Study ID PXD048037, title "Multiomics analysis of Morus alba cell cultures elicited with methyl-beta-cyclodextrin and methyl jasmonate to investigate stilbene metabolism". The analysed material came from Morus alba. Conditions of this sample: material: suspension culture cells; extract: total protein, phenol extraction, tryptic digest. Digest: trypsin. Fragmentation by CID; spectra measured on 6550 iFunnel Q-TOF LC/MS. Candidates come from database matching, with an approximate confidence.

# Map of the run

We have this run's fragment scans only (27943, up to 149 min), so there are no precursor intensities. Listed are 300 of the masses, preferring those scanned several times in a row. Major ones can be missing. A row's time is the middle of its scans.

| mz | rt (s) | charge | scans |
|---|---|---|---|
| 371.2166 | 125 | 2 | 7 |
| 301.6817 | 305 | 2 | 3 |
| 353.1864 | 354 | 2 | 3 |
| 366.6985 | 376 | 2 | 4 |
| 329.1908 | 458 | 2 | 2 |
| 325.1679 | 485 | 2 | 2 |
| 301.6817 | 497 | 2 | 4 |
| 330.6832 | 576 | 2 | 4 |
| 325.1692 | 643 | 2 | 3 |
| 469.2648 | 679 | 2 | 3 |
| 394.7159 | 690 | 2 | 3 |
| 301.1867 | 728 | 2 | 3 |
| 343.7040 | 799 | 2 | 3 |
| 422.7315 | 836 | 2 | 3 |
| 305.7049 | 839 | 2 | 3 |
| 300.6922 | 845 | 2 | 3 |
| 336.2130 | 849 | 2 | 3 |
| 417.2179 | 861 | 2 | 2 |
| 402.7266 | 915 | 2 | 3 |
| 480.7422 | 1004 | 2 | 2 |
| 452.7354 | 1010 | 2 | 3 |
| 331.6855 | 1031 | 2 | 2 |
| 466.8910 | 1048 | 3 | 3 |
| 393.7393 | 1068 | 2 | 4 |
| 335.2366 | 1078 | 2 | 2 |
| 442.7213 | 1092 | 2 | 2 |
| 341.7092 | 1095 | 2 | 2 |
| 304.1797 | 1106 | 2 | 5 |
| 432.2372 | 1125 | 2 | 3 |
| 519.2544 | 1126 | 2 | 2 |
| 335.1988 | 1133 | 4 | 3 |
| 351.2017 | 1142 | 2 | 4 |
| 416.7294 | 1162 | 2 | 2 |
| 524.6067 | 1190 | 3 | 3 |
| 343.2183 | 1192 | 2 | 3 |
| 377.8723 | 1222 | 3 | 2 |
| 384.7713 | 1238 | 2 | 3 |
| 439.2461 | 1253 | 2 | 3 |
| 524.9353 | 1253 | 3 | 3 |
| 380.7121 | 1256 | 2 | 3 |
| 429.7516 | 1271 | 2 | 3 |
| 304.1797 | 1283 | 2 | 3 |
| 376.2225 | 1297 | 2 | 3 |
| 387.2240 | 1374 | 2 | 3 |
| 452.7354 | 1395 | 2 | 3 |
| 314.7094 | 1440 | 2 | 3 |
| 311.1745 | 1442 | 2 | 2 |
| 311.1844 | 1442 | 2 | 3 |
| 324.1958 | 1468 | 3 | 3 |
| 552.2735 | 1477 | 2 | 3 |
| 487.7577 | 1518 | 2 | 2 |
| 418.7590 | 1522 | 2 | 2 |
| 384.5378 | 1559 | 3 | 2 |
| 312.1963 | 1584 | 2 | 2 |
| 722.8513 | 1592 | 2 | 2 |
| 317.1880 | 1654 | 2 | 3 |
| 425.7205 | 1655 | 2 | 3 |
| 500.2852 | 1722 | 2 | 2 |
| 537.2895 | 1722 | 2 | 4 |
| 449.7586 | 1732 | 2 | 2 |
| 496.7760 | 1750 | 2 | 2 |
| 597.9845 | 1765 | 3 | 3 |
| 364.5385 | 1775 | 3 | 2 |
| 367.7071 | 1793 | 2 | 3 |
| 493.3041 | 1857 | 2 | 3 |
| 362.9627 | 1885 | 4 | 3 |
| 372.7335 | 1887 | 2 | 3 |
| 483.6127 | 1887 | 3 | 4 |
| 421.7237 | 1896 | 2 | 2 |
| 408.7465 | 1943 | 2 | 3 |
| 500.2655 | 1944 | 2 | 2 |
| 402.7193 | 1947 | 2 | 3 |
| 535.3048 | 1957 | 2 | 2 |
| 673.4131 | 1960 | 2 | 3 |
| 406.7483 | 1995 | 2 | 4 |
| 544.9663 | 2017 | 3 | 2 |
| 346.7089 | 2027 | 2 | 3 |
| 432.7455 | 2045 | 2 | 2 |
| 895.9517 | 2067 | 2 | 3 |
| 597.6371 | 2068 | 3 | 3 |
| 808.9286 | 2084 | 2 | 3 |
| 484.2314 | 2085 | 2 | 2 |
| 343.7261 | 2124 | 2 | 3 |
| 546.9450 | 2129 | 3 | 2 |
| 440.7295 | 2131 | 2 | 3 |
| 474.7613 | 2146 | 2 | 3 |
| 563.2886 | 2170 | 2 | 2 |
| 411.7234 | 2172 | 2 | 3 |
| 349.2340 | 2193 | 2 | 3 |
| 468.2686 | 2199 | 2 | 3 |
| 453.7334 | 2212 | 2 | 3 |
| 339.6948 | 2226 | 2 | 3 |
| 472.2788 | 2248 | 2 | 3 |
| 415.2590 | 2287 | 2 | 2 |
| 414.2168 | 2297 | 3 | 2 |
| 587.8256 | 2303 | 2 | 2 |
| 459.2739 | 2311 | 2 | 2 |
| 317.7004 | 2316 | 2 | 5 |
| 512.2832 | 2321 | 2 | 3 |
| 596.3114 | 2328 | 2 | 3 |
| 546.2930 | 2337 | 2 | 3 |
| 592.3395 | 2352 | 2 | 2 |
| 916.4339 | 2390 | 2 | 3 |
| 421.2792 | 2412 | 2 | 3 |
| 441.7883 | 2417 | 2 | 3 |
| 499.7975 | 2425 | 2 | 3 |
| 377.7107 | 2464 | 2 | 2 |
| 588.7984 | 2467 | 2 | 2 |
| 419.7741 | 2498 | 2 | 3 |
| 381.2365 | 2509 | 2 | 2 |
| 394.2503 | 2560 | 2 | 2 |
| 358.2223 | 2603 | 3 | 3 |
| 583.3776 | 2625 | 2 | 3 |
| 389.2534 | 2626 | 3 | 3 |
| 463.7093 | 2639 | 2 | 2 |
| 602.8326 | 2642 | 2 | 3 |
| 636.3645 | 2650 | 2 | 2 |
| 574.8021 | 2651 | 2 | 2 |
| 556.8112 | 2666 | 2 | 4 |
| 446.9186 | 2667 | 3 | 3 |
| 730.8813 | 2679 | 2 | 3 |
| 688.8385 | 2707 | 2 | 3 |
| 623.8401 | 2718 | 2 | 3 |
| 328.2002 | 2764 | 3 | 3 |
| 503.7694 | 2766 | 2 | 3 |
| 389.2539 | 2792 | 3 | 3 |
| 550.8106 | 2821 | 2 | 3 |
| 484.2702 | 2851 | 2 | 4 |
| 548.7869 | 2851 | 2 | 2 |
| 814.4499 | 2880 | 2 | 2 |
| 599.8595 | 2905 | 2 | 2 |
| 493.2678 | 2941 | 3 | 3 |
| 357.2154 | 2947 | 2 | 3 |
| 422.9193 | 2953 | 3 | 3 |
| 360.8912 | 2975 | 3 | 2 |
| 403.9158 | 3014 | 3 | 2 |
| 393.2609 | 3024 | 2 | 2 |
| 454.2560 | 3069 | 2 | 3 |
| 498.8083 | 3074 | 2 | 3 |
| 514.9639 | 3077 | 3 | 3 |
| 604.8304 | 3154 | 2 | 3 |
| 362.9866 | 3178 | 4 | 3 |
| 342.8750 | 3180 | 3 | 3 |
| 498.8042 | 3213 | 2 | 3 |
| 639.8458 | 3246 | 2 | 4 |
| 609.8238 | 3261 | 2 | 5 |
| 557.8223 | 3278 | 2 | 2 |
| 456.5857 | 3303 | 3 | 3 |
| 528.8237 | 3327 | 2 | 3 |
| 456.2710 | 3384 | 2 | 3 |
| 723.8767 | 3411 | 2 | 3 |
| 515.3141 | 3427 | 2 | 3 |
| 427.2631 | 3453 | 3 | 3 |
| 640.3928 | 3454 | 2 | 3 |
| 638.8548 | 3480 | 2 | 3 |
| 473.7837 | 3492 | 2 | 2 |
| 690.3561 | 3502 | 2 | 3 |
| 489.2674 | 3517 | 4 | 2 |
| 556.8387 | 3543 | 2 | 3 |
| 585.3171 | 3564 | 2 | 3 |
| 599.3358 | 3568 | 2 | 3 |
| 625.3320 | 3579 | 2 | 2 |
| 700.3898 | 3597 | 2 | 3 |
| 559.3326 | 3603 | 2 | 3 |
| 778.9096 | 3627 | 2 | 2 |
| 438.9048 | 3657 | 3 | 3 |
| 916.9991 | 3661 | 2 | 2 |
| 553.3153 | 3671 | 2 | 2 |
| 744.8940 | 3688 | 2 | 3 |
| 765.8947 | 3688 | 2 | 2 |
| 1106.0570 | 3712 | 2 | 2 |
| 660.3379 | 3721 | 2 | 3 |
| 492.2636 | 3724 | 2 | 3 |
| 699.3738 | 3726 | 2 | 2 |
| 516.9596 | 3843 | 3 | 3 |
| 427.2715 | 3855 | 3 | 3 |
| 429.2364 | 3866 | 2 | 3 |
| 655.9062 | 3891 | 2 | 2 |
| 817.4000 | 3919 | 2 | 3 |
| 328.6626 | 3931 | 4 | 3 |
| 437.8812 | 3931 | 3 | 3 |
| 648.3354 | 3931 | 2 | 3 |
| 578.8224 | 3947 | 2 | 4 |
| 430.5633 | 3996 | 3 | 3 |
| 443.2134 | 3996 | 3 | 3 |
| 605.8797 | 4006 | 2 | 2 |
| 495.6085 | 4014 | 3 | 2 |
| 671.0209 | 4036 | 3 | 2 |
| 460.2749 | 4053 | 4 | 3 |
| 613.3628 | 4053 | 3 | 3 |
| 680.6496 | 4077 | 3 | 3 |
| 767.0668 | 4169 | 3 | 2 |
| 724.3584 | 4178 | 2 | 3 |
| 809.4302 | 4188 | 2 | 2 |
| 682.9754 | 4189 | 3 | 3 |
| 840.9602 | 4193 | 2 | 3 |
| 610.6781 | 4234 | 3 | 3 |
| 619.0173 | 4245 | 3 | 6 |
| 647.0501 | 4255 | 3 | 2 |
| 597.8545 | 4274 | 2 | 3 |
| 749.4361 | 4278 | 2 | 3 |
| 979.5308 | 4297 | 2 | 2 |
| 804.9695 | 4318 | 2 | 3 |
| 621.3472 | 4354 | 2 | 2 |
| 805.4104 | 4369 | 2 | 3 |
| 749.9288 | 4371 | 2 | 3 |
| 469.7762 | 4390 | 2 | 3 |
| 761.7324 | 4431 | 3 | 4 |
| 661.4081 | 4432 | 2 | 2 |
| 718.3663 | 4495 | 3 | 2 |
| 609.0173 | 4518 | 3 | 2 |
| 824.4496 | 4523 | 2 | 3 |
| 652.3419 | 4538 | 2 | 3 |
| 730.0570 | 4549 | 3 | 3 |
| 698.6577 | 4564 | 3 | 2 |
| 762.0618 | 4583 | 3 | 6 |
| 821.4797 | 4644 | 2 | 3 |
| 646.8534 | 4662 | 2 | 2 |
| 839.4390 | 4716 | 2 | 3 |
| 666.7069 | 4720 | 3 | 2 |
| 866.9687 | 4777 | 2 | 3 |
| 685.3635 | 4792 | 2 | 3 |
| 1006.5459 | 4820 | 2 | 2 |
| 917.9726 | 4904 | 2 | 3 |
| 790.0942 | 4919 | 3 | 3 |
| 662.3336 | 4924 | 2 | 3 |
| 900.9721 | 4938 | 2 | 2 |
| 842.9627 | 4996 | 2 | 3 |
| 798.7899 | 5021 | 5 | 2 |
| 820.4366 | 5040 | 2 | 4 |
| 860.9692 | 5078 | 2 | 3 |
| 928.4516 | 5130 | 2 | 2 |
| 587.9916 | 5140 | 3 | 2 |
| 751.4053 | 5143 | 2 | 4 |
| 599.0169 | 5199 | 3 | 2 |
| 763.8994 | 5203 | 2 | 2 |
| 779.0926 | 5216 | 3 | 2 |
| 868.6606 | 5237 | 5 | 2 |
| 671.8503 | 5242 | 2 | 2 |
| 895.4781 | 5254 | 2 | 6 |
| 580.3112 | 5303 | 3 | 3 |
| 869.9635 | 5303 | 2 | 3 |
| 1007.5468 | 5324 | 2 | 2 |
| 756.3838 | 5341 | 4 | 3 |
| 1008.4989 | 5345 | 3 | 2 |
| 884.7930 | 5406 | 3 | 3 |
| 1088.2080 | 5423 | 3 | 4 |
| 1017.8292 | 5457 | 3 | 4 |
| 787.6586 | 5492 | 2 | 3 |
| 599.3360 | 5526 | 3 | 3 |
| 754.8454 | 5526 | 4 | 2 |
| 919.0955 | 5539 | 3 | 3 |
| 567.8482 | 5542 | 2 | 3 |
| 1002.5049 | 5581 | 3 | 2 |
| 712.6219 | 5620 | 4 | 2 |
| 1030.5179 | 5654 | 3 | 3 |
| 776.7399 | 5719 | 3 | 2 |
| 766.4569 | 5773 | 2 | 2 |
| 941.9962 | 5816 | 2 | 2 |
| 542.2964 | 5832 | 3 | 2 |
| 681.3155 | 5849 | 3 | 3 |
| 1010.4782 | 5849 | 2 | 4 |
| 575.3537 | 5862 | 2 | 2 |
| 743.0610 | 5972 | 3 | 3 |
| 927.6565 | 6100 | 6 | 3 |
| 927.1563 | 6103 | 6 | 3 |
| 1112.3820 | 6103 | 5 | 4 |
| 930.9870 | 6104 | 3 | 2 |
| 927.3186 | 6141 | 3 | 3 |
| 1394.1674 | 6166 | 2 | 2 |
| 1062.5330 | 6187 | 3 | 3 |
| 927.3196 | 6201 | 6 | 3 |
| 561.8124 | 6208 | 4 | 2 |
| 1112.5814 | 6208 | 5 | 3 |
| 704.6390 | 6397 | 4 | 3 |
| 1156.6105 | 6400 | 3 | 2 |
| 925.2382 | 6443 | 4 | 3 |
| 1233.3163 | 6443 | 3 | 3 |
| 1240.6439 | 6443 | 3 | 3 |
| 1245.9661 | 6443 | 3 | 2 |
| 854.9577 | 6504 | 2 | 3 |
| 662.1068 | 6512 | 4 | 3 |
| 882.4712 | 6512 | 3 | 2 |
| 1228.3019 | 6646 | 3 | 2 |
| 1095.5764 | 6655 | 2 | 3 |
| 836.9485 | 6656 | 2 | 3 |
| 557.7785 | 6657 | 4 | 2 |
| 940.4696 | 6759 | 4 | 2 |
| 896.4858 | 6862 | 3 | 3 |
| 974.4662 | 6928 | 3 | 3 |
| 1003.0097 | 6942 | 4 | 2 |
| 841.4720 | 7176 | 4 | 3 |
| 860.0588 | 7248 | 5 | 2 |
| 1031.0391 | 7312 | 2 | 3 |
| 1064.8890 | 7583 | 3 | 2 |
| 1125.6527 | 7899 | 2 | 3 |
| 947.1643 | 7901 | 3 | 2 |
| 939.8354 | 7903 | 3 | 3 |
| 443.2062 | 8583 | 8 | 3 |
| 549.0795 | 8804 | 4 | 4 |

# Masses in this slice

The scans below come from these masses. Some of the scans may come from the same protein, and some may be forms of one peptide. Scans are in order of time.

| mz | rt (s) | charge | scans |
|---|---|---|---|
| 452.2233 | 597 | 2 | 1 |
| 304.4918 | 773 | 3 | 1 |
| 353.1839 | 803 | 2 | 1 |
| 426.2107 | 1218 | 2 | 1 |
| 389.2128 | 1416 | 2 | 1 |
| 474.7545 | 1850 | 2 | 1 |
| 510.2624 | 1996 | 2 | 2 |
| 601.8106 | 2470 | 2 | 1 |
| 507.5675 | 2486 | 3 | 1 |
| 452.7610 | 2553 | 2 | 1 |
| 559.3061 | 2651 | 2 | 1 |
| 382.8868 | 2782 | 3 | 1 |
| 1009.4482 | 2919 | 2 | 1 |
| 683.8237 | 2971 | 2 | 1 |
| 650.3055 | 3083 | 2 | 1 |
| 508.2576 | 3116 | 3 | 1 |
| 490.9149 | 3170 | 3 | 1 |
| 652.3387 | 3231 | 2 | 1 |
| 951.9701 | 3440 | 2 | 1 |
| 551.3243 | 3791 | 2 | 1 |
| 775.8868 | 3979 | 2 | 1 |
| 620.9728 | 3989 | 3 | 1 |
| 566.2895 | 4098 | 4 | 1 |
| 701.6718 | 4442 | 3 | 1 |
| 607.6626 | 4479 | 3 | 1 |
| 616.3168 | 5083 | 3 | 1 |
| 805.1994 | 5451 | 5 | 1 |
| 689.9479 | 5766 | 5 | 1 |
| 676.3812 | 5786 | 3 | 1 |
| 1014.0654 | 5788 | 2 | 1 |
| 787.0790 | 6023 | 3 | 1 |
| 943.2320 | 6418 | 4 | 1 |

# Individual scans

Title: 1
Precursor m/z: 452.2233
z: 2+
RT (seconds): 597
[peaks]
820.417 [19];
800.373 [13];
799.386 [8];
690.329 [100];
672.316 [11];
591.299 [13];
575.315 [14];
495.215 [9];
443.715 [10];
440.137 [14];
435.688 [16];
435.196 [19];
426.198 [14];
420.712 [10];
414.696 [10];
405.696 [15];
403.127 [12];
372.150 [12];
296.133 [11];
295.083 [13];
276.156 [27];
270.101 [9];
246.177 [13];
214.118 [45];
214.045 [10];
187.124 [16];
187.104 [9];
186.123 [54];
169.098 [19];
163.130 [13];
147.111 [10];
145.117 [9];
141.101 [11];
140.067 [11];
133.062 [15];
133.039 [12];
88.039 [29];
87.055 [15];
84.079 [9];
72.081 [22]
Interpreted peaks: 72.081 = Imm-V, 87.055 = a1+, 88.039 = Imm-D, 147.111 = y1+, 186.123 = a2+, 187.124 = a2+ 13C, 214.118 = b2+, 276.156 = y2+, 443.715 = parent-NH3++, 575.315 = y5+, 672.316 = y6-H2O+, 690.329 = y6+
Top candidate: NVDEAVEK
ID confidence: high
Other candidates: none
From: Dehydrogenase/reductase SDR family member 4 (L484_013612, W9QX41, Morus notabilis)

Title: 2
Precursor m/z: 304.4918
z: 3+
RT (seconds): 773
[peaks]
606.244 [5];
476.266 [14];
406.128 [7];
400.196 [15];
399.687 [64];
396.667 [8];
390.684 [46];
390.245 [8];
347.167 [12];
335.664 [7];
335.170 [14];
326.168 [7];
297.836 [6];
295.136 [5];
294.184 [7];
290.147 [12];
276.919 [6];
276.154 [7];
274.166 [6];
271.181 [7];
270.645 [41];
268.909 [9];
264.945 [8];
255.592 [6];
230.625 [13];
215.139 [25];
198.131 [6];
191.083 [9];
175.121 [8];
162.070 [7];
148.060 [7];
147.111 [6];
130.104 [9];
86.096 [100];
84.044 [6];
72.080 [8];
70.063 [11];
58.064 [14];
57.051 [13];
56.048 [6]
Interpreted peaks: 84.044 = Imm-E-H2O, 86.096 = Imm-L/I, 175.121 = y1+, 215.139 = a2+, 270.645 = y4++, 290.147 = y2+, 326.168 = y5-H2O++, 335.170 = y5++, 390.684 = y6-H2O++, 399.687 = y6++
Top candidate: LEEHLDR
ID confidence: high
Other candidates: none
From: Branched-chain-amino-acid aminotransferase-like protein 2 (L484_020649, W9S953, Morus notabilis)

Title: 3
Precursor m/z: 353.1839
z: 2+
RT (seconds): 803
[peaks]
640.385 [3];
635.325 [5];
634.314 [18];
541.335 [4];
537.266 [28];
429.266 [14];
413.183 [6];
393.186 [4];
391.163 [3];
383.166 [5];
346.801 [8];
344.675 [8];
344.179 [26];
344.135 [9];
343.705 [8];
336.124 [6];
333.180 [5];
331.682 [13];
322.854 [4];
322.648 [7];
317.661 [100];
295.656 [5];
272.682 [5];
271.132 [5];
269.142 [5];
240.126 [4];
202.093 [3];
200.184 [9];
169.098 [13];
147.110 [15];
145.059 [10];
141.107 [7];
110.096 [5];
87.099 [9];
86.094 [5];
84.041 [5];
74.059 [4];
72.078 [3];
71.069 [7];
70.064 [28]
Interpreted peaks: 70.064 = Imm-P, 147.110 = y1+, 169.098 = b2+, 269.142 = y5++, 317.661 = y6++, 333.180 = y3+, 344.179 = parent-H2O++, 344.675 = parent-NH3++, 391.163 = GFGE internal, 537.266 = y5+, 634.314 = y6+
Top candidate: APGFGEK
ID confidence: high
Other candidates: none
From: Chaperonin CPN60-2 (L484_026878, W9RE69, Morus notabilis)

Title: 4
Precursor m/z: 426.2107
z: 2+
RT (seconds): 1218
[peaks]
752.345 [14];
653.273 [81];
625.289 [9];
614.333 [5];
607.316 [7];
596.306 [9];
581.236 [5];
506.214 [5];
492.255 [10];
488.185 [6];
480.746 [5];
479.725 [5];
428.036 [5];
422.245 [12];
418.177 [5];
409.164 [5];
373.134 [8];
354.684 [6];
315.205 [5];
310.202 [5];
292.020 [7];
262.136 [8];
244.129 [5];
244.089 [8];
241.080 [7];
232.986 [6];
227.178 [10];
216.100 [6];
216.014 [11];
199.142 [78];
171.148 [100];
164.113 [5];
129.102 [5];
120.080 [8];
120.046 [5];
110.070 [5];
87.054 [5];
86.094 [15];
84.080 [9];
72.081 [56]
Interpreted peaks: no ion series assigned
Top candidate: unidentified

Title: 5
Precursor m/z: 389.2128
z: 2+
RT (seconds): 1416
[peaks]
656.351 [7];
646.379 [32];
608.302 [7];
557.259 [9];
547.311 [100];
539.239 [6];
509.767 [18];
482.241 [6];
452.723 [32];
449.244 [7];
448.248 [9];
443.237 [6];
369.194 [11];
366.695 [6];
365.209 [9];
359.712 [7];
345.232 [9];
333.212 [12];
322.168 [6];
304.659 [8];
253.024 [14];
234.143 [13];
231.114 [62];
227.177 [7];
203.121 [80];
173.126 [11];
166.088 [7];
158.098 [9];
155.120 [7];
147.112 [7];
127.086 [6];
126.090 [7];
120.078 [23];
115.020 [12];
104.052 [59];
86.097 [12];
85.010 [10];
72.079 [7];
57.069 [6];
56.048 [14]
Interpreted peaks: 72.079 = Imm-V, 104.052 = Imm-M, 147.112 = y1+, 203.121 = a2+, 231.114 = b2+, 234.143 = y2+, 333.212 = y3+, 448.248 = y4+, 547.311 = y5+, 646.379 = y6+
Top candidate: MVVDVSK
ID confidence: very high
Other candidates: none
From: spermidine synthase (L484_027798, W9S1V8, Morus notabilis)

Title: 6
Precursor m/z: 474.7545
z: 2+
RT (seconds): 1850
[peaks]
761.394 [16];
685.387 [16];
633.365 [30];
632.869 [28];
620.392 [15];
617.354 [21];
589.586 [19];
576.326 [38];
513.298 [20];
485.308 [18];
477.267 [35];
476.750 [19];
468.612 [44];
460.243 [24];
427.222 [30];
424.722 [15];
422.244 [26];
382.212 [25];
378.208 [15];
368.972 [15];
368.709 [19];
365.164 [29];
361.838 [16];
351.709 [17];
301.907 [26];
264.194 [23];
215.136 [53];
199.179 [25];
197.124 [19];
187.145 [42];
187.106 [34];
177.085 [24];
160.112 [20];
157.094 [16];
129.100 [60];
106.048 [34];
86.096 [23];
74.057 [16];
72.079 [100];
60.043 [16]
Interpreted peaks: 60.043 = Imm-S, 86.096 = Imm-L/I, 106.048 = y1+, 177.085 = y2+, 187.145 = a2+, 197.124 = b2-H2O+, 215.136 = b2+, 513.298 = b5+, 685.387 = b7+
Top candidate: TIGQITASAS
ID confidence: very high
Other candidates: none
From: Lactoylglutathione lyase (L484_020618, W9SXH6, Morus notabilis)

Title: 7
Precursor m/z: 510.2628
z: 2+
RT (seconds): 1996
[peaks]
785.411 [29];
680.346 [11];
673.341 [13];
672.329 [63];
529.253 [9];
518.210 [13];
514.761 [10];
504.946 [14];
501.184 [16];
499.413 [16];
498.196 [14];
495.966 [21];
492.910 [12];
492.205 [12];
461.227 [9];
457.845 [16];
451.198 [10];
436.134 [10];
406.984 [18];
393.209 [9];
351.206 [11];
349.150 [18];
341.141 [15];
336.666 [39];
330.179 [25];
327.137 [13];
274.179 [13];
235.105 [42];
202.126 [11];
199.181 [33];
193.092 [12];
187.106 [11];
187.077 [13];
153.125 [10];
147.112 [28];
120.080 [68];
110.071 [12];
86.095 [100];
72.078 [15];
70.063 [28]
Interpreted peaks: 70.063 = Imm-P, 86.095 = Imm-L/I, 120.080 = Imm-F, 147.112 = y1+, 235.105 = b2+, 330.179 = b3-H2O+, 336.666 = y6++, 341.141 = PEN internal, 393.209 = y7++, 672.329 = y6+, 785.411 = y7+
Top candidate: FSLPENANK
ID confidence: high
Other candidates: none
From: SHSP domain-containing protein (L484_003775, W9RBL0, Morus notabilis)

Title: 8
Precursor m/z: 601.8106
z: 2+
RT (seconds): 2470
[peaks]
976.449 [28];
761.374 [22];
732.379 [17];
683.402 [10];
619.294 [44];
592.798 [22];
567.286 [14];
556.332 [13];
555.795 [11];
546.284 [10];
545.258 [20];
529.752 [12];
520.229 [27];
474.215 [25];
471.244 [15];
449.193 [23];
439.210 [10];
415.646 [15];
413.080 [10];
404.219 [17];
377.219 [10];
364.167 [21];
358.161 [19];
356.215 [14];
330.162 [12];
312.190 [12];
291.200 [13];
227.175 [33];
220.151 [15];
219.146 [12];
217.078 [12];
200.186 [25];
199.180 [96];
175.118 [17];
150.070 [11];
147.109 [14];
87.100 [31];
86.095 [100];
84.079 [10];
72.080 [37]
Interpreted peaks: 72.080 = Imm-V, 86.095 = Imm-L/I, 175.118 = y1+, 199.180 = a2+, 227.175 = b2+, 356.215 = b3+, 358.161 = IED internal, 449.193 = y3+, 471.244 = b4+, 520.229 = y4+, 592.798 = parent-H2O++, 619.294 = y5+, 683.402 = b6+, 732.379 = y6+, 976.449 = y8+
Top candidate: IIEDIVANC[Carbamidomethyl]R
ID confidence: very high
Other candidates: none
From: spermidine synthase (L484_027798, W9S1V8, Morus notabilis)

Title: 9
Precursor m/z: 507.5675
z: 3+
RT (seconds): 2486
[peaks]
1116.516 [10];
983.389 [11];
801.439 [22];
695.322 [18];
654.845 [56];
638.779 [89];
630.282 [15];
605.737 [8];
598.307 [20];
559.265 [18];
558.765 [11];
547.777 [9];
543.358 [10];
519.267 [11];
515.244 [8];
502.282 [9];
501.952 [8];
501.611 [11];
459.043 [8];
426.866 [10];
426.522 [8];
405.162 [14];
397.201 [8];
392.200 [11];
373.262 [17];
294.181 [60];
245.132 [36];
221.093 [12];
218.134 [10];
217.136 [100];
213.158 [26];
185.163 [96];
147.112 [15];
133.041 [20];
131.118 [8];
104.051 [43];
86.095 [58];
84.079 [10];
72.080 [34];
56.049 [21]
Interpreted peaks: 72.080 = Imm-V, 84.079 = Imm-K-NH3, 86.095 = Imm-L/I, 104.051 = Imm-M, 133.041 = Imm-C(cam), 147.112 = y1+, 217.136 = a2+, 245.132 = b2+, 294.181 = y2+, 405.162 = b3+, 515.244 = y9++, 558.765 = y10++, 630.282 = y11-NH3++, 638.779 = y11++, 695.322 = y12++, 1116.516 = y10+
Top candidate: MLC[Carbamidomethyl]STEGPHVDFK
ID confidence: very high
Other candidates: none
From: spermidine synthase (L484_027798, W9S1V8, Morus notabilis)

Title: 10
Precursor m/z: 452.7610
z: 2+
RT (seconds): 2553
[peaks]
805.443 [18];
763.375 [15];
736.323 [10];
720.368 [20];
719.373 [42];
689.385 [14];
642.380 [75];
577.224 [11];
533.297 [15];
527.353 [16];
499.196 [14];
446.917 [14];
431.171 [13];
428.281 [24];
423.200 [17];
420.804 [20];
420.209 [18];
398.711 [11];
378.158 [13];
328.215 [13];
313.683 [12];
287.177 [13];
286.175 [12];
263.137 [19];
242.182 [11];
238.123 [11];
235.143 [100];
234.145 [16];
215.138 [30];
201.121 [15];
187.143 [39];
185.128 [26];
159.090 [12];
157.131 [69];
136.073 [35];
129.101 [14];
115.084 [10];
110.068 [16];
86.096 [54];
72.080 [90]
Interpreted peaks: 72.080 = Imm-V, 86.096 = Imm-L/I, 129.101 = y1-H2O+, 136.073 = Imm-Y, 185.128 = AL internal, 235.143 = a2+, 263.137 = b2+, 428.281 = y4+, 527.353 = y5+, 642.380 = y6+, 805.443 = y7+
Top candidate: VYDVPALK
ID confidence: high
Other candidates: none
From: 60S ribosomal protein L18-2 (L484_001132, W9RVZ7, Morus notabilis)

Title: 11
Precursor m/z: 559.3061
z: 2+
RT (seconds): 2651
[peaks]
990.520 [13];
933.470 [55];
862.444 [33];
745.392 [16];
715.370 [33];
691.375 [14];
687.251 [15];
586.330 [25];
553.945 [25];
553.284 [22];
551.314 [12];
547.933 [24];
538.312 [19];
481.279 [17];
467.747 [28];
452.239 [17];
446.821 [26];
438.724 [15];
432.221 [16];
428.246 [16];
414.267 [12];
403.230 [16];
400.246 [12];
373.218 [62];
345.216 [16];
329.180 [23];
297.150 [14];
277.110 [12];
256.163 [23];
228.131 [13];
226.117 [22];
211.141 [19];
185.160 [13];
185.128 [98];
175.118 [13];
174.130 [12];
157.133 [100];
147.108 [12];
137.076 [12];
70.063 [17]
Interpreted peaks: 70.063 = Imm-P, 157.133 = a2+, 175.118 = y1+, 185.128 = b2+, 256.163 = b3+, 373.218 = y3+, 403.230 = b4+, 586.330 = y5+, 715.370 = y6+, 745.392 = b7+, 862.444 = y7+, 933.470 = y8+
Top candidate: ALAFENVPTR
ID confidence: very high
Other candidates: none
From: Branched-chain-amino-acid aminotransferase-like protein 2 (L484_020649, W9S953, Morus notabilis)

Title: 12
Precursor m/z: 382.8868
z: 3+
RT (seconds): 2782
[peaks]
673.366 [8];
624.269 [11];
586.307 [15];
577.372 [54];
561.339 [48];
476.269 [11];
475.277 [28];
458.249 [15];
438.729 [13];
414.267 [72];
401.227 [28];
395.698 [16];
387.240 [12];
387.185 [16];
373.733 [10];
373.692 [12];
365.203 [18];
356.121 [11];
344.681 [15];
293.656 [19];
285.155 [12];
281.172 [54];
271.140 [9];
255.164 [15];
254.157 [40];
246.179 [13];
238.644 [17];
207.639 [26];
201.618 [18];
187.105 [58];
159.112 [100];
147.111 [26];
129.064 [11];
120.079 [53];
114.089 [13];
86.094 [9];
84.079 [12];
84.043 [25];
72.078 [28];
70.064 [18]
Interpreted peaks: 70.064 = Imm-P, 84.043 = Imm-Q-NH3, 84.079 = Imm-K-NH3, 86.094 = Imm-L/I, 120.079 = Imm-F, 147.111 = y1+, 207.639 = y4++, 254.157 = b2+, 281.172 = y5++, 293.656 = b5++, 365.203 = y7-NH3++, 387.185 = b7-NH3++, 395.698 = b7++, 401.227 = b3+, 414.267 = y4+, 438.729 = y8-NH3++, 458.249 = b4+, 561.339 = y5+, 586.307 = b5+
Top candidate: RPFGQFGPLK
ID confidence: very high
Other candidates: none
From: Serine/arginine-rich splicing factor 10 (L484_002329, W9R5E2, Morus notabilis)

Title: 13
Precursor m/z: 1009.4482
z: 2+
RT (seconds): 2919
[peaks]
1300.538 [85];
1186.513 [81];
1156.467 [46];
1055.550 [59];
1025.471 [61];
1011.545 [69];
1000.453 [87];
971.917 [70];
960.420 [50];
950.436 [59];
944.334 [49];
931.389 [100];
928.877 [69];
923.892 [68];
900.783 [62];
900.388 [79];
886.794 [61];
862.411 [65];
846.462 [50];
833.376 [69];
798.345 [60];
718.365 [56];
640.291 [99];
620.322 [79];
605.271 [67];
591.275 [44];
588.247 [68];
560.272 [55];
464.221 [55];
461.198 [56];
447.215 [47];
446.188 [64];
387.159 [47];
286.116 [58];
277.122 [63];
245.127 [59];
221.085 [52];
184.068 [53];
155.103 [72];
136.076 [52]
Interpreted peaks: 136.076 = Imm-Y, 286.116 = GNN internal, 464.221 = y5+, 588.247 = b6-NH3+, 605.271 = b6+, 620.322 = y6+, 718.365 = b7+, 833.376 = b8+, 862.411 = y8+, 931.389 = y16++, 971.917 = b17++, 1000.453 = parent-H2O++, 1025.471 = y9+, 1156.467 = b10+, 1300.538 = y11+
Top candidate: VGYGNNLDC[Carbamidomethyl]YNQRPFGSG
ID confidence: very high
Other candidates: none
From: a variant or close relative of Endochitinase 1 (L484_014362, W9RKW6, Morus notabilis)

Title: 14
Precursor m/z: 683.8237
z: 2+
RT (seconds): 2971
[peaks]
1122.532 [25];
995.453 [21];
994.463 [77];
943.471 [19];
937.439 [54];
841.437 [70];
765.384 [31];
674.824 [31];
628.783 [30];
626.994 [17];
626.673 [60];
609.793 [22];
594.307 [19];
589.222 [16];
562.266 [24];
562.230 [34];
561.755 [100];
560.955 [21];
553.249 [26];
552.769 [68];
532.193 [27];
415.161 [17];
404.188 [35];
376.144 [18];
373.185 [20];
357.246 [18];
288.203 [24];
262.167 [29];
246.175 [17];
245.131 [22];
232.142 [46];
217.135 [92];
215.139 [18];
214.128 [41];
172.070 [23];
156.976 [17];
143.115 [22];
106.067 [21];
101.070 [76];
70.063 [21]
Interpreted peaks: 101.070 = Imm-Q, 214.128 = y2-H2O+, 215.139 = TL internal, 217.135 = a2+, 232.142 = y2+, 245.131 = b2+, 373.185 = b3+, 404.188 = y4+, 553.249 = y11-NH3++, 561.755 = y11++, 609.793 = y12-NH3++, 674.824 = parent-H2O++, 765.384 = y7+, 937.439 = y9+, 994.463 = y10+, 1122.532 = y11+
Top candidate: MLQGGDFTLGDGR
ID confidence: very high
Other candidates: none
From: Peptidyl-prolyl cis-trans isomerase (L484_022005, W9RP45, Morus notabilis)

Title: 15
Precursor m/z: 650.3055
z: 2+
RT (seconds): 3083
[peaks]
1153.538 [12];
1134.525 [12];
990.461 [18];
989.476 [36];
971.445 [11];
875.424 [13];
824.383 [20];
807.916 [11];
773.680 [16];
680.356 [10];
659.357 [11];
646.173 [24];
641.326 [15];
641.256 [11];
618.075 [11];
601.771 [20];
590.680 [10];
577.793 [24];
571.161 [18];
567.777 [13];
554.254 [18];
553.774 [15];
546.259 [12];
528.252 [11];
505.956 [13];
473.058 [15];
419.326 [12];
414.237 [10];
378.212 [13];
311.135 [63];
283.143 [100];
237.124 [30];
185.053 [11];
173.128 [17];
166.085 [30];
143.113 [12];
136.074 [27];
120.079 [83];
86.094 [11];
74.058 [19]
Interpreted peaks: 86.094 = Imm-L/I, 120.079 = Imm-F, 136.074 = Imm-Y, 166.085 = y1+, 237.124 = y2+, 283.143 = a2+, 311.135 = b2+, 528.252 = y5-H2O+, 546.259 = y5+, 641.256 = b5+, 659.357 = y6+, 875.424 = y8+, 971.445 = y9-H2O+, 989.476 = y9+, 1134.525 = b10+
Top candidate: FYNSEIHTAAF
ID confidence: very high
Other candidates: none
From: spermidine synthase (L484_027798, W9S1V8, Morus notabilis)

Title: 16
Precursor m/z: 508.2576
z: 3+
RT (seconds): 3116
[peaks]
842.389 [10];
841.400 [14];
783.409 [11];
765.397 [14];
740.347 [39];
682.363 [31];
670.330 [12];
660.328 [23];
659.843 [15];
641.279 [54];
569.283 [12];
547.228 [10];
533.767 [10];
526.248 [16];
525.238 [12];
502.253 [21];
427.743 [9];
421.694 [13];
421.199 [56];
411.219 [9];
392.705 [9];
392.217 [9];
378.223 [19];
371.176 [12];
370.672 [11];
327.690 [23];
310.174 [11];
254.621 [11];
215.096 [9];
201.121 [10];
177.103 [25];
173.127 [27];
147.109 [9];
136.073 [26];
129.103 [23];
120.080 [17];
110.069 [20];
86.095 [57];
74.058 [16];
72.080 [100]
Interpreted peaks: 72.080 = Imm-V, 86.095 = Imm-L/I, 110.069 = Imm-H, 120.080 = Imm-F, 129.103 = y1-H2O+, 136.073 = Imm-Y, 173.127 = TV-CO internal, 177.103 = a2+, 201.121 = TV internal, 254.621 = y4-H2O++, 310.174 = y2+, 370.672 = y6++, 392.217 = b8++, 411.219 = y3+, 421.199 = y7++, 502.253 = parent-H2O+++, 526.248 = y4+, 569.283 = b6+, 641.279 = y5+, 659.843 = y12++, 682.363 = b7+, 740.347 = y6+, 765.397 = b8-H2O+, 783.409 = b8+, 841.400 = y7+
Top candidate: GFGHIGITVDDTYK
ID confidence: very high
Other candidates: none
From: Lactoylglutathione lyase (L484_020618, W9SXH6, Morus notabilis)

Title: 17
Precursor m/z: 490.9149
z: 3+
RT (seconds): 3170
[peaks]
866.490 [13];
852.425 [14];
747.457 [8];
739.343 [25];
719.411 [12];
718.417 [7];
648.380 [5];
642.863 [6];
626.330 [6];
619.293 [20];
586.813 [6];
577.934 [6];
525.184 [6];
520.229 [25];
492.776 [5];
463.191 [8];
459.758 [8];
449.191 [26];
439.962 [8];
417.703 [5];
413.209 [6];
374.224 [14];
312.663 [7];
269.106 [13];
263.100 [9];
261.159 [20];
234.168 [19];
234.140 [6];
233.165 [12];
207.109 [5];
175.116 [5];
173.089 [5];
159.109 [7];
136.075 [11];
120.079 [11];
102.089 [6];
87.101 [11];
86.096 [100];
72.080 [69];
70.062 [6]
Compared with scan 8, this peptide measures about 268.12 Da heavier. The peaks in common include that scan's y1+, y3+, y4+ and y5+. Shifted by that mass: that scan's b4+ to 739.343 (b6+ here).
Interpreted peaks: 72.080 = Imm-V, 86.096 = Imm-L/I, 175.116 = y1+, 269.106 = b2+, 312.663 = b5++, 449.191 = y3+, 520.229 = y4+, 619.293 = y5+, 739.343 = b6+, 852.425 = b7+
Top candidate: MHIIEDIVANC[Carbamidomethyl]R
ID confidence: very high
Other candidates: none
From: spermidine synthase (L484_027798, W9S1V8, Morus notabilis)

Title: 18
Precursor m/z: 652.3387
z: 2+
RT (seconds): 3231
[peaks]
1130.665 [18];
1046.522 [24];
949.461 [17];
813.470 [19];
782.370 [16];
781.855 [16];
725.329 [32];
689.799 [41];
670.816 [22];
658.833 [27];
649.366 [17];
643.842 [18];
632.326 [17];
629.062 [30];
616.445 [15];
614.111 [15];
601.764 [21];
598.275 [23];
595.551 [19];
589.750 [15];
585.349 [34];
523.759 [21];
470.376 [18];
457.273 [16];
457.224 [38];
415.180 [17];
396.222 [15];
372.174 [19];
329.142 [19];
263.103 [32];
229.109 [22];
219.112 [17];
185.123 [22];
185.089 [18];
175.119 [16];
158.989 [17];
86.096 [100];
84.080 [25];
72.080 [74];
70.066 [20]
Interpreted peaks: 70.066 = Imm-P, 72.080 = Imm-V, 84.080 = Imm-K-NH3, 86.096 = Imm-L/I, 175.119 = y1+, 263.103 = b2+, 415.180 = EIDG internal, 585.349 = y6+, 813.470 = y8+
Top candidate: FDVEIDGKPAGR
ID confidence: low
Other candidates: none
From: Peptidyl-prolyl cis-trans isomerase (L484_022005, W9RP45, Morus notabilis), if the peptide is right

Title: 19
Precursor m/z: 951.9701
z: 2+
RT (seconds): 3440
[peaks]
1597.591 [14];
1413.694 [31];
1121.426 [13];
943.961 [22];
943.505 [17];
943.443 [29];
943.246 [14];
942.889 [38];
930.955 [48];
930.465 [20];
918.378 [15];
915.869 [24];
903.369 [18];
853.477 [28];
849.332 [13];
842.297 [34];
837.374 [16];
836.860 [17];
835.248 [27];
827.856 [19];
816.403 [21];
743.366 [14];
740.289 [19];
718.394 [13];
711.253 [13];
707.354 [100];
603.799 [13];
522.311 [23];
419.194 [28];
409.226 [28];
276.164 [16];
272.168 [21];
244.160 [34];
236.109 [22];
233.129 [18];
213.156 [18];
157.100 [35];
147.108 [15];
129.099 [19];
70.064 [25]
Interpreted peaks: no ion series assigned
Top candidate: no reliable match

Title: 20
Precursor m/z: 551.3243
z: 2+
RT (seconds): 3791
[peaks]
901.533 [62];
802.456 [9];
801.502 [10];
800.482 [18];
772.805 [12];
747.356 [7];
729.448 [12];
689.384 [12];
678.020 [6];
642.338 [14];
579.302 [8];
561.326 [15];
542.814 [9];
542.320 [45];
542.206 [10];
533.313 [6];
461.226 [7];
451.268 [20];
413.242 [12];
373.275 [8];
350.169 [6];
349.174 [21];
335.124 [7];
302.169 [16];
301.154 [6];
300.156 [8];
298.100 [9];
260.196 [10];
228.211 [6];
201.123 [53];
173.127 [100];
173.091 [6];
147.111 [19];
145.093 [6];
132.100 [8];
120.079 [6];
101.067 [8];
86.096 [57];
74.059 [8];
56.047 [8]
Interpreted peaks: 74.059 = Imm-T, 86.096 = Imm-L/I, 147.111 = y1+, 173.091 = TA internal, 173.127 = a2+, 201.123 = b2+, 260.196 = y2+, 300.156 = ADL internal, 302.169 = b3+, 373.275 = y3+, 451.268 = y8++, 542.320 = parent-H2O++, 542.814 = parent-NH3++, 729.448 = y6+, 800.482 = y7+, 901.533 = y8+
Top candidate: SLTADLQLIK
ID confidence: high
Other candidates: none
From: Maltase (L484_025925, W9RFL8, Morus notabilis)

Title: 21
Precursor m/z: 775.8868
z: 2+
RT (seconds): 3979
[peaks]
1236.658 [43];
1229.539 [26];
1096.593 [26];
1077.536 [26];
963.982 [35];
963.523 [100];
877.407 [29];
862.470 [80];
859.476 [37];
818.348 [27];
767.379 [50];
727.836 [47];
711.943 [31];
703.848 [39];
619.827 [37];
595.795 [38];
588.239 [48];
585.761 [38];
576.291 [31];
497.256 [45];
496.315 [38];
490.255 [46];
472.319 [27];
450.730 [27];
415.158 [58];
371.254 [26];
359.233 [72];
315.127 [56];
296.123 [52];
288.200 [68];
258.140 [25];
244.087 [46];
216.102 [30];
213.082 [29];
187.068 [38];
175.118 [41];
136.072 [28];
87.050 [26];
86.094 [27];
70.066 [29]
Interpreted peaks: 86.094 = Imm-L/I, 175.118 = y1+, 288.200 = y2+, 315.127 = b4+, 359.233 = y3+, 472.319 = y4+, 588.239 = b6+, 818.348 = b8-H2O+, 862.470 = y7+, 963.523 = y8+
Top candidate: AGGEC[Carbamidomethyl]LTFDQLALR
ID confidence: very high
Other candidates: none
From: a variant or close relative of 60S ribosomal protein L18-2 (L484_001132, W9RVZ7, Morus notabilis)

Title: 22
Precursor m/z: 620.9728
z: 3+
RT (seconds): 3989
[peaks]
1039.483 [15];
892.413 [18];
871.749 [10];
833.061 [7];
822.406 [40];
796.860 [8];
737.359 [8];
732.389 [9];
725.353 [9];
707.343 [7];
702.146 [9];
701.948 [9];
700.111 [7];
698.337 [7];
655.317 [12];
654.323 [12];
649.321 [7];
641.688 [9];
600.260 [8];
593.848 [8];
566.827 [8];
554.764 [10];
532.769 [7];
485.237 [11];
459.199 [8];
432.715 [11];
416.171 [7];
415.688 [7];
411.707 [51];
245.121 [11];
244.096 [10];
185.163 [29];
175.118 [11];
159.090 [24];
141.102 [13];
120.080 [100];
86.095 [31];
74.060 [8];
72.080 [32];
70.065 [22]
Interpreted peaks: 70.065 = Imm-P, 74.060 = Imm-T, 86.095 = Imm-L/I, 120.080 = Imm-F, 159.090 = Imm-W, 175.118 = y1+, 411.707 = y7++, 485.237 = y8++, 649.321 = b5+, 654.323 = y5+, 707.343 = y6-H2O+, 725.353 = y6+, 822.406 = y7+, 892.413 = b7+, 1039.483 = b8+
Top candidate: KYDLEGWFPASQTYR
ID confidence: high
Other candidates: none
From: serine--tRNA ligase (L484_001167, W9RWJ2, Morus notabilis)

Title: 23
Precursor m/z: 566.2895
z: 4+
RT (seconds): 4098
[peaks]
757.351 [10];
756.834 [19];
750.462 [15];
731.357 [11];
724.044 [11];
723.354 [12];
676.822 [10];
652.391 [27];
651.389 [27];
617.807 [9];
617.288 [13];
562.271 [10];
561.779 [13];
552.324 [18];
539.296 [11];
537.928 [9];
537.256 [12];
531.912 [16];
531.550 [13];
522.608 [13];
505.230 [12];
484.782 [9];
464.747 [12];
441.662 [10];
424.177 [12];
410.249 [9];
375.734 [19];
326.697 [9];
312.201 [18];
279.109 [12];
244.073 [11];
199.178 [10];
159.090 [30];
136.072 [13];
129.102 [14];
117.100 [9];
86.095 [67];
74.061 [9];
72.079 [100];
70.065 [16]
Interpreted peaks: 70.065 = Imm-P, 72.079 = Imm-V, 74.061 = Imm-T, 86.095 = Imm-L/I, 159.090 = Imm-W, 375.734 = b8++, 424.177 = y3+, 537.256 = y4+, 537.928 = y13+++, 552.324 = b6+, 561.779 = parent-H2O++++, 562.271 = y9++, 617.288 = y10-H2O++, 651.389 = b7+, 676.822 = y11++, 750.462 = b8+, 756.834 = y12++
Top candidate: ALRPGGVVC[Carbamidomethyl]TQAESIWLHMH
ID confidence: high
Other candidates: none
From: spermidine synthase (L484_027798, W9S1V8, Morus notabilis)

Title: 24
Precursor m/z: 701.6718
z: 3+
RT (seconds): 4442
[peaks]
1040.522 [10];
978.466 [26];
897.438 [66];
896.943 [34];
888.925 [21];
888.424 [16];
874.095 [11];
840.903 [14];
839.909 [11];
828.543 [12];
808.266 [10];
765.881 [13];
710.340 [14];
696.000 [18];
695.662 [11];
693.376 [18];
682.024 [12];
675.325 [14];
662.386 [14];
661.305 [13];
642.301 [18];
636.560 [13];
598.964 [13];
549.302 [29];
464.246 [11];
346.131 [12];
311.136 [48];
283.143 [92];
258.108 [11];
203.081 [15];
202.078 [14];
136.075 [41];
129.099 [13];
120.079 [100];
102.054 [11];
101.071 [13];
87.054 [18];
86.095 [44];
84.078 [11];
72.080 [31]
Interpreted peaks: 86.095 = Imm-L/I, 87.054 = Imm-N, 102.054 = Imm-E, 120.079 = Imm-F, 136.075 = Imm-Y, 283.143 = a2+, 311.136 = b2+, 549.302 = y5+, 662.386 = y6+, 675.325 = y12++, 695.662 = parent-H2O+++, 696.000 = parent-NH3+++, 839.909 = y15++, 888.424 = y16-NH3++, 888.925 = y16-NH3++ 13C, 896.943 = y16++, 897.438 = y16++ 13C, 978.466 = y17++, 1040.522 = y9+
Top candidate: FYNSEIHTAAFC[Carbamidomethyl]LPSFAK
ID confidence: high
Other candidates: none
From: spermidine synthase (L484_027798, W9S1V8, Morus notabilis)

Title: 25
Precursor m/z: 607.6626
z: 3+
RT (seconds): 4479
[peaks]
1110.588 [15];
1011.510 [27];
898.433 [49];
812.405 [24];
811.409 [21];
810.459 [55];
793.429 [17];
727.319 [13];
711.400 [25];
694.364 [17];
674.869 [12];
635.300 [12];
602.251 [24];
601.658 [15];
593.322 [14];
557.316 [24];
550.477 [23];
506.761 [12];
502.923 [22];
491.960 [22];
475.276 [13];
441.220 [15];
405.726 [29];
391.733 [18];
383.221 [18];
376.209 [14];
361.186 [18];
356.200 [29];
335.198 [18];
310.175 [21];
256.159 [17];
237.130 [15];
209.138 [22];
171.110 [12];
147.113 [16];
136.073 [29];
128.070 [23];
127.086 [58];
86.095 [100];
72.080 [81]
Interpreted peaks: 72.080 = Imm-V, 86.095 = Imm-L/I, 136.073 = Imm-Y, 147.113 = y1+, 209.138 = a2+, 310.175 = y2+, 356.200 = b6++, 601.658 = parent-H2O+++, 694.364 = b6-NH3+, 711.400 = b6+, 793.429 = b7-NH3+, 810.459 = b7+, 811.409 = y7+, 898.433 = y8+, 1011.510 = y9+, 1110.588 = y10+
Top candidate: HVVFGK[Carbamyl]VLSGMDVVYK
ID confidence: low
Other candidates: none
From: Peptidyl-prolyl cis-trans isomerase (L484_022005, W9RP45, Morus notabilis), if the peptide is right

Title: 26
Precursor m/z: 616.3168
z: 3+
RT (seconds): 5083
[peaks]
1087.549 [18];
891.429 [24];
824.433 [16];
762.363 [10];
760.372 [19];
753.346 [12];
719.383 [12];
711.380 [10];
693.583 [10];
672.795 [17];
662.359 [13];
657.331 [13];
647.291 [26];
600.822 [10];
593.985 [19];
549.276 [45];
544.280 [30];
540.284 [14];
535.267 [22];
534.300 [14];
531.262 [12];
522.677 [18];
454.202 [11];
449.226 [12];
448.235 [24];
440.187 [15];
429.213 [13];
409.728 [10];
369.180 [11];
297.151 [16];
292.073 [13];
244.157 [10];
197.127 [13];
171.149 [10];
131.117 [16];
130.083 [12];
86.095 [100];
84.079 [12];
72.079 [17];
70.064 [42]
Interpreted peaks: 70.064 = Imm-P, 72.079 = Imm-V, 86.095 = Imm-L/I, 197.127 = PV internal, 448.235 = y3+, 531.262 = y4-H2O+, 535.267 = y10-H2O++, 544.280 = y10++, 549.276 = y4+, 600.822 = y11++, 647.291 = b5+, 657.331 = y12-H2O++, 662.359 = y5+, 719.383 = y6+, 760.372 = b6+, 891.429 = y8+, 1087.549 = y10+
Top candidate: IEIC[Carbamidomethyl]MLPVGDGITLC[Carbamidomethyl]R
ID confidence: high
Other candidates: none
From: Caffeoyl-CoA O-methyltransferase (L484_027504, W9S8U4, Morus notabilis)

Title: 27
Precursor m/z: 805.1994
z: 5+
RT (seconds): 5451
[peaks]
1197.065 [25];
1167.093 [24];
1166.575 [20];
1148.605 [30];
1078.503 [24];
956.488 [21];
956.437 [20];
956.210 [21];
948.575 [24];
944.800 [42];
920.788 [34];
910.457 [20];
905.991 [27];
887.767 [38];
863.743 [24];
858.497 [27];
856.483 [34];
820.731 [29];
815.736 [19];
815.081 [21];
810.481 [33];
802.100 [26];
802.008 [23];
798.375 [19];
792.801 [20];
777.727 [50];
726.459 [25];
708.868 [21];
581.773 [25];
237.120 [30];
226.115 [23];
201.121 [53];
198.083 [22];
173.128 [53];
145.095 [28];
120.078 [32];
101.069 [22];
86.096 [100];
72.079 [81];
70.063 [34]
Interpreted peaks: 70.063 = Imm-P, 72.079 = Imm-V, 86.096 = Imm-L/I, 101.069 = Imm-Q, 173.128 = a2+, 201.121 = b2+, 777.727 = y19+++, 810.481 = y7+, 920.788 = y23+++, 1078.503 = b10+
Top candidate: VTGEGDDKYLIATAEQPLC[Carbamidomethyl]AYHLDDWIHPSQLPIR
ID confidence: low
Other candidates: none
From: serine--tRNA ligase (L484_001167, W9RWJ2, Morus notabilis), if the peptide is right

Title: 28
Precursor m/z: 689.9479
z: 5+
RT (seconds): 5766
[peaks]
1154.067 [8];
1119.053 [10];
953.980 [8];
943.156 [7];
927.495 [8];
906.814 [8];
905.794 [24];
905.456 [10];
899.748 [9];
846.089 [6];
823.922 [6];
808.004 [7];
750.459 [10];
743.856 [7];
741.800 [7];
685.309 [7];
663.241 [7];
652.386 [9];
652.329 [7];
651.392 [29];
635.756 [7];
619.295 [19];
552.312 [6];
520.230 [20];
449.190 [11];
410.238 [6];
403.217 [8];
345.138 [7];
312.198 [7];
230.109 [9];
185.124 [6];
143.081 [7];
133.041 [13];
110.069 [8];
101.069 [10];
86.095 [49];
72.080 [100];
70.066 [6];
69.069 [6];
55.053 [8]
Against scan 23, this peptide measures about 1183.57 Da heavier. The peaks in common include that scan's b7+ and b8+. Moved by the same mass, divided by the ion's charge: scan 23's y9++ to 1154.067 (y19++ here).
Interpreted peaks: 70.066 = Imm-P, 72.080 = Imm-V, 86.095 = Imm-L/I, 101.069 = Imm-Q, 110.069 = Imm-H, 133.041 = Imm-C(cam), 410.238 = PGGVV internal, 449.190 = y3+, 520.230 = y4+, 619.295 = y5+, 651.392 = b7+, 750.459 = b8+, 846.089 = y21+++, 905.456 = b24+++, 905.794 = b24+++ 13C, 943.156 = b25+++, 953.980 = y15++, 1154.067 = y19++
Top candidate: ALRPGGVVC[Carbamidomethyl]TQAESIWLHMHIIEDIVANC[Carbamidomethyl]R
ID confidence: high
Other candidates: none
From: spermidine synthase (L484_027798, W9S1V8, Morus notabilis)

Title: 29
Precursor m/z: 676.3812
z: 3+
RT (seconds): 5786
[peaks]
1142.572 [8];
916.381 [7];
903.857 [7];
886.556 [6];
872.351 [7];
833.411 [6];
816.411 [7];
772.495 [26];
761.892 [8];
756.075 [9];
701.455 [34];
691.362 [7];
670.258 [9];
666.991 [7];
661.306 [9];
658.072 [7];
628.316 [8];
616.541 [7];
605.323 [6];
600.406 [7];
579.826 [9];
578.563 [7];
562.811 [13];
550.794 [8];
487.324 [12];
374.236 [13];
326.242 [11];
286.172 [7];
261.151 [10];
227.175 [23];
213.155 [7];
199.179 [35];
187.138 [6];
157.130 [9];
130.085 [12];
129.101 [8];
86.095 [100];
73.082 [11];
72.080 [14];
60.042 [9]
Interpreted peaks: 72.080 = Imm-V, 86.095 = Imm-L/I, 129.101 = y1-H2O+, 130.085 = y1-NH3+, 199.179 = a2+, 227.175 = b2+, 261.151 = y2+, 326.242 = b3+, 374.236 = y3+, 487.324 = y4+, 600.406 = y5+, 701.455 = y6+, 772.495 = y7+, 1142.572 = b11+
Top candidate: LIVAEDVESDALATLILNK
ID confidence: very high
Other candidates: none
From: Chaperonin CPN60-2 (L484_026878, W9RE69, Morus notabilis)

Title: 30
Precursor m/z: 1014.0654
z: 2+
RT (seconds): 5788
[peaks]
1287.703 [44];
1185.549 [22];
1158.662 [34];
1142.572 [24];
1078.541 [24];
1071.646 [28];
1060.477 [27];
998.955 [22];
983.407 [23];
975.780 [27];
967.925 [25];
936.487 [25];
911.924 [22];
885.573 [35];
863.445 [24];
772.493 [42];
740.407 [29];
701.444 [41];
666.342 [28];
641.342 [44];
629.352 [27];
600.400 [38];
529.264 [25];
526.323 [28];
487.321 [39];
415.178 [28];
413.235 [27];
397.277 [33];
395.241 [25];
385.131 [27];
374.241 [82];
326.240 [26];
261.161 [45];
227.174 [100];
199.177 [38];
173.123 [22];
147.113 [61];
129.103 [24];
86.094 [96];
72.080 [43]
Same neutral mass as scan 29, at another charge and at about the same time. Recurring here: that scan's b2+, b3+, b11+, y3+, y4+, y5+, y6+ and y7+.
Interpreted peaks: 72.080 = Imm-V, 86.094 = Imm-L/I, 129.103 = y1-H2O+, 147.113 = y1+, 199.177 = a2+, 227.174 = b2+, 261.161 = y2+, 326.240 = b3+, 374.241 = y3+, 397.277 = b4+, 413.235 = IVAE internal, 415.178 = VAED internal, 487.321 = y4+, 526.323 = b5+, 600.400 = y5+, 641.342 = b6+, 701.444 = y6+, 740.407 = b7+, 772.493 = y7+, 885.573 = y8+, 1071.646 = y10+, 1142.572 = b11+, 1158.662 = y11+, 1287.703 = y12+
Top candidate: LIVAEDVESDALATLILNK
ID confidence: very high
Other candidates: none
From: Chaperonin CPN60-2 (L484_026878, W9RE69, Morus notabilis)

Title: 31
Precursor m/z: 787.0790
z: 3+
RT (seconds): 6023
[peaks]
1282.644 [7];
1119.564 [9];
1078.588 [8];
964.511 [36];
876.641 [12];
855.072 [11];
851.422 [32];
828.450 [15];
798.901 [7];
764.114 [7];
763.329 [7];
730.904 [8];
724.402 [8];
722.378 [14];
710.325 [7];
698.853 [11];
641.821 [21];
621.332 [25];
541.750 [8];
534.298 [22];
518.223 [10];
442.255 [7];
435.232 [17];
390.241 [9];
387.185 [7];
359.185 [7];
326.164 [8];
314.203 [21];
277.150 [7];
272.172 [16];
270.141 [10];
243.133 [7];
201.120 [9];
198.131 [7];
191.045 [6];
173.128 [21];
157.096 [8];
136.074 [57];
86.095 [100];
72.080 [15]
Interpreted peaks: 72.080 = Imm-V, 86.095 = Imm-L/I, 136.074 = Imm-Y, 173.128 = a2+, 201.120 = b2+, 243.133 = LE internal, 272.172 = y2+, 314.203 = b3+, 387.185 = SDAL internal, 435.232 = y3+, 442.255 = b4+, 534.298 = y4+, 621.332 = y5+, 722.378 = y6+, 828.450 = b8+, 851.422 = y7+, 964.511 = y8+, 1119.564 = b10+, 1282.644 = b11+
Top candidate: SLLQSDALYQYILETSVYPR
ID confidence: very high
Other candidates: none
From: Caffeoyl-CoA O-methyltransferase (L484_027504, W9S8U4, Morus notabilis)

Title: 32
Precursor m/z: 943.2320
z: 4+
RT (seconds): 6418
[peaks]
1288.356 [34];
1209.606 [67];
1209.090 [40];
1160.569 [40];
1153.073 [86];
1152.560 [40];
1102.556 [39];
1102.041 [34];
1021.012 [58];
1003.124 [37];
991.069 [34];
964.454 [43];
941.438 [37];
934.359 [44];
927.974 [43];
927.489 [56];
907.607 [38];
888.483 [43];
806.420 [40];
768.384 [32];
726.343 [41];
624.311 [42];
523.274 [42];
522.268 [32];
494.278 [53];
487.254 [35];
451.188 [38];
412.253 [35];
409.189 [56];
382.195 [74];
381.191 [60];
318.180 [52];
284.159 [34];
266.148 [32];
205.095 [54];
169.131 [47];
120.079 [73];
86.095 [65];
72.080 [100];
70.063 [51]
Interpreted peaks: 70.063 = Imm-P, 72.080 = Imm-V, 86.095 = Imm-L/I, 964.454 = b9+, 1160.569 = y11+
Top candidate: VVTIDGYTDVAPNNGLQLLQAVVTQPVSVGIC[Carbamidomethyl]GSER
ID confidence: low
Other candidates: none
From: Oryzain alpha chain (L484_021896, W9SBZ5, Morus notabilis), if the peptide is right

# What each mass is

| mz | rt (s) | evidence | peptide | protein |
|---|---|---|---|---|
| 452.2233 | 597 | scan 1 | NVDEAVEK | Dehydrogenase/reductase SDR family member 4 (W9QX41) |
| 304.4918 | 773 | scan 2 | LEEHLDR | Branched-chain-amino-acid aminotransferase-like protein 2 (W9S953) |
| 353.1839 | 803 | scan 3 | APGFGEK | Chaperonin CPN60-2 (W9RE69) |
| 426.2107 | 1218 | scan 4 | not assigned | - |
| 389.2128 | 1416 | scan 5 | MVVDVSK | spermidine synthase (W9S1V8) |
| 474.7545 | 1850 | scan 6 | TIGQITASAS | Lactoylglutathione lyase (W9SXH6) |
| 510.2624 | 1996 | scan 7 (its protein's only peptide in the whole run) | FSLPENANK | SHSP domain-containing protein (W9RBL0) (rests on one peptide) |
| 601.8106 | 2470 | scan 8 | IIEDIVANC[Carbamidomethyl]R | spermidine synthase (W9S1V8) |
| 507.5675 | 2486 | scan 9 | MLC[Carbamidomethyl]STEGPHVDFK | spermidine synthase (W9S1V8) |
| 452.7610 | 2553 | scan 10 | VYDVPALK | 60S ribosomal protein L18-2 (W9RVZ7) |
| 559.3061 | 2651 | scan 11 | ALAFENVPTR | Branched-chain-amino-acid aminotransferase-like protein 2 (W9S953) |
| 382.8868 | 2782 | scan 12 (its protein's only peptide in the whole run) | RPFGQFGPLK | Serine/arginine-rich splicing factor 10 (W9R5E2) (rests on one peptide) |
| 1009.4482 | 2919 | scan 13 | VGYGNNLDC[Carbamidomethyl]YNQRPFGSG | a variant or close relative of Endochitinase 1 (W9RKW6) |
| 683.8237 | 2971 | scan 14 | MLQGGDFTLGDGR | Peptidyl-prolyl cis-trans isomerase (W9RP45) |
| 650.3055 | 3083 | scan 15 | FYNSEIHTAAF | spermidine synthase (W9S1V8) |
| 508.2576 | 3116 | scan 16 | GFGHIGITVDDTYK | Lactoylglutathione lyase (W9SXH6) |
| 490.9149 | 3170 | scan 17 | MHIIEDIVANC[Carbamidomethyl]R | spermidine synthase (W9S1V8) |
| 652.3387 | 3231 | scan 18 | FDVEIDGKPAGR (only a guess) | Peptidyl-prolyl cis-trans isomerase (W9RP45), if the peptide is right |
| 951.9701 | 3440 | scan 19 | not assigned | - |
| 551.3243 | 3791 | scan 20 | SLTADLQLIK | Maltase (W9RFL8) |
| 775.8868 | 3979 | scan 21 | AGGEC[Carbamidomethyl]LTFDQLALR | a variant or close relative of 60S ribosomal protein L18-2 (W9RVZ7) |
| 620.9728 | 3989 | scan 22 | KYDLEGWFPASQTYR | serine--tRNA ligase (W9RWJ2) |
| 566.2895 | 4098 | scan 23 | ALRPGGVVC[Carbamidomethyl]TQAESIWLHMH | spermidine synthase (W9S1V8) |
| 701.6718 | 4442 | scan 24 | FYNSEIHTAAFC[Carbamidomethyl]LPSFAK | spermidine synthase (W9S1V8) |
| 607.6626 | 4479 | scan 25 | HVVFGK[Carbamyl]VLSGMDVVYK (only a guess) | Peptidyl-prolyl cis-trans isomerase (W9RP45), if the peptide is right |
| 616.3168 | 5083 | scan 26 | IEIC[Carbamidomethyl]MLPVGDGITLC[Carbamidomethyl]R | Caffeoyl-CoA O-methyltransferase (W9S8U4) |
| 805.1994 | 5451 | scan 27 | VTGEGDDKYLIATAEQPLC[Carbamidomethyl]AYHLDDWIHPSQLPIR (uncertain) | serine--tRNA ligase (W9RWJ2), if the peptide is right |
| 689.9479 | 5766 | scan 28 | ALRPGGVVC[Carbamidomethyl]TQAESIWLHMHIIEDIVANC[Carbamidomethyl]R | spermidine synthase (W9S1V8) |
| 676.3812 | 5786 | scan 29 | LIVAEDVESDALATLILNK | Chaperonin CPN60-2 (W9RE69) |
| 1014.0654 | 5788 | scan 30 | LIVAEDVESDALATLILNK | Chaperonin CPN60-2 (W9RE69) |
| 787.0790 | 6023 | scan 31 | SLLQSDALYQYILETSVYPR | Caffeoyl-CoA O-methyltransferase (W9S8U4) |
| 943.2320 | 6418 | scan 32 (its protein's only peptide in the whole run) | VVTIDGYTDVAPNNGLQLLQAVVTQPVSVGIC[Carbamidomethyl]GSER (uncertain) | Oryzain alpha chain (W9SBZ5), if the peptide is right (rests on one peptide) |

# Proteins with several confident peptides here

- Scans 2 and 11: 2 peptides of Branched-chain-amino-acid aminotransferase-like protein 2 (L484_020649, W9S953, Morus notabilis). These scans cover residues 312-318 and 325-334 of its 600 residues.
- Scans 3, 29 and 30: 2 peptides of Chaperonin CPN60-2 (L484_026878, W9RE69, Morus notabilis). These scans cover residues 279-297 and 309-315 of its 378 residues.
- Scans 5, 8, 9, 15, 17, 23, 24 and 28: 8 peptides of spermidine synthase (L484_027798, W9S1V8, Morus notabilis). These scans cover residues 157-163, 226-255, 280-292 and 310-327 of its 334 residues.
- Scans 6 and 16: 2 peptides of Lactoylglutathione lyase (L484_020618, W9SXH6, Morus notabilis). These scans cover residues 172-185 and 227-236 of its 236 residues.
- Scans 10 and 21: 2 peptides of 60S ribosomal protein L18-2 (L484_001132, W9RVZ7, Morus notabilis) or of its close relatives.
- Scans 26 and 31: 2 peptides of Caffeoyl-CoA O-methyltransferase (L484_027504, W9S8U4, Morus notabilis). These scans cover residues 22-41 and 229-244 of its 247 residues.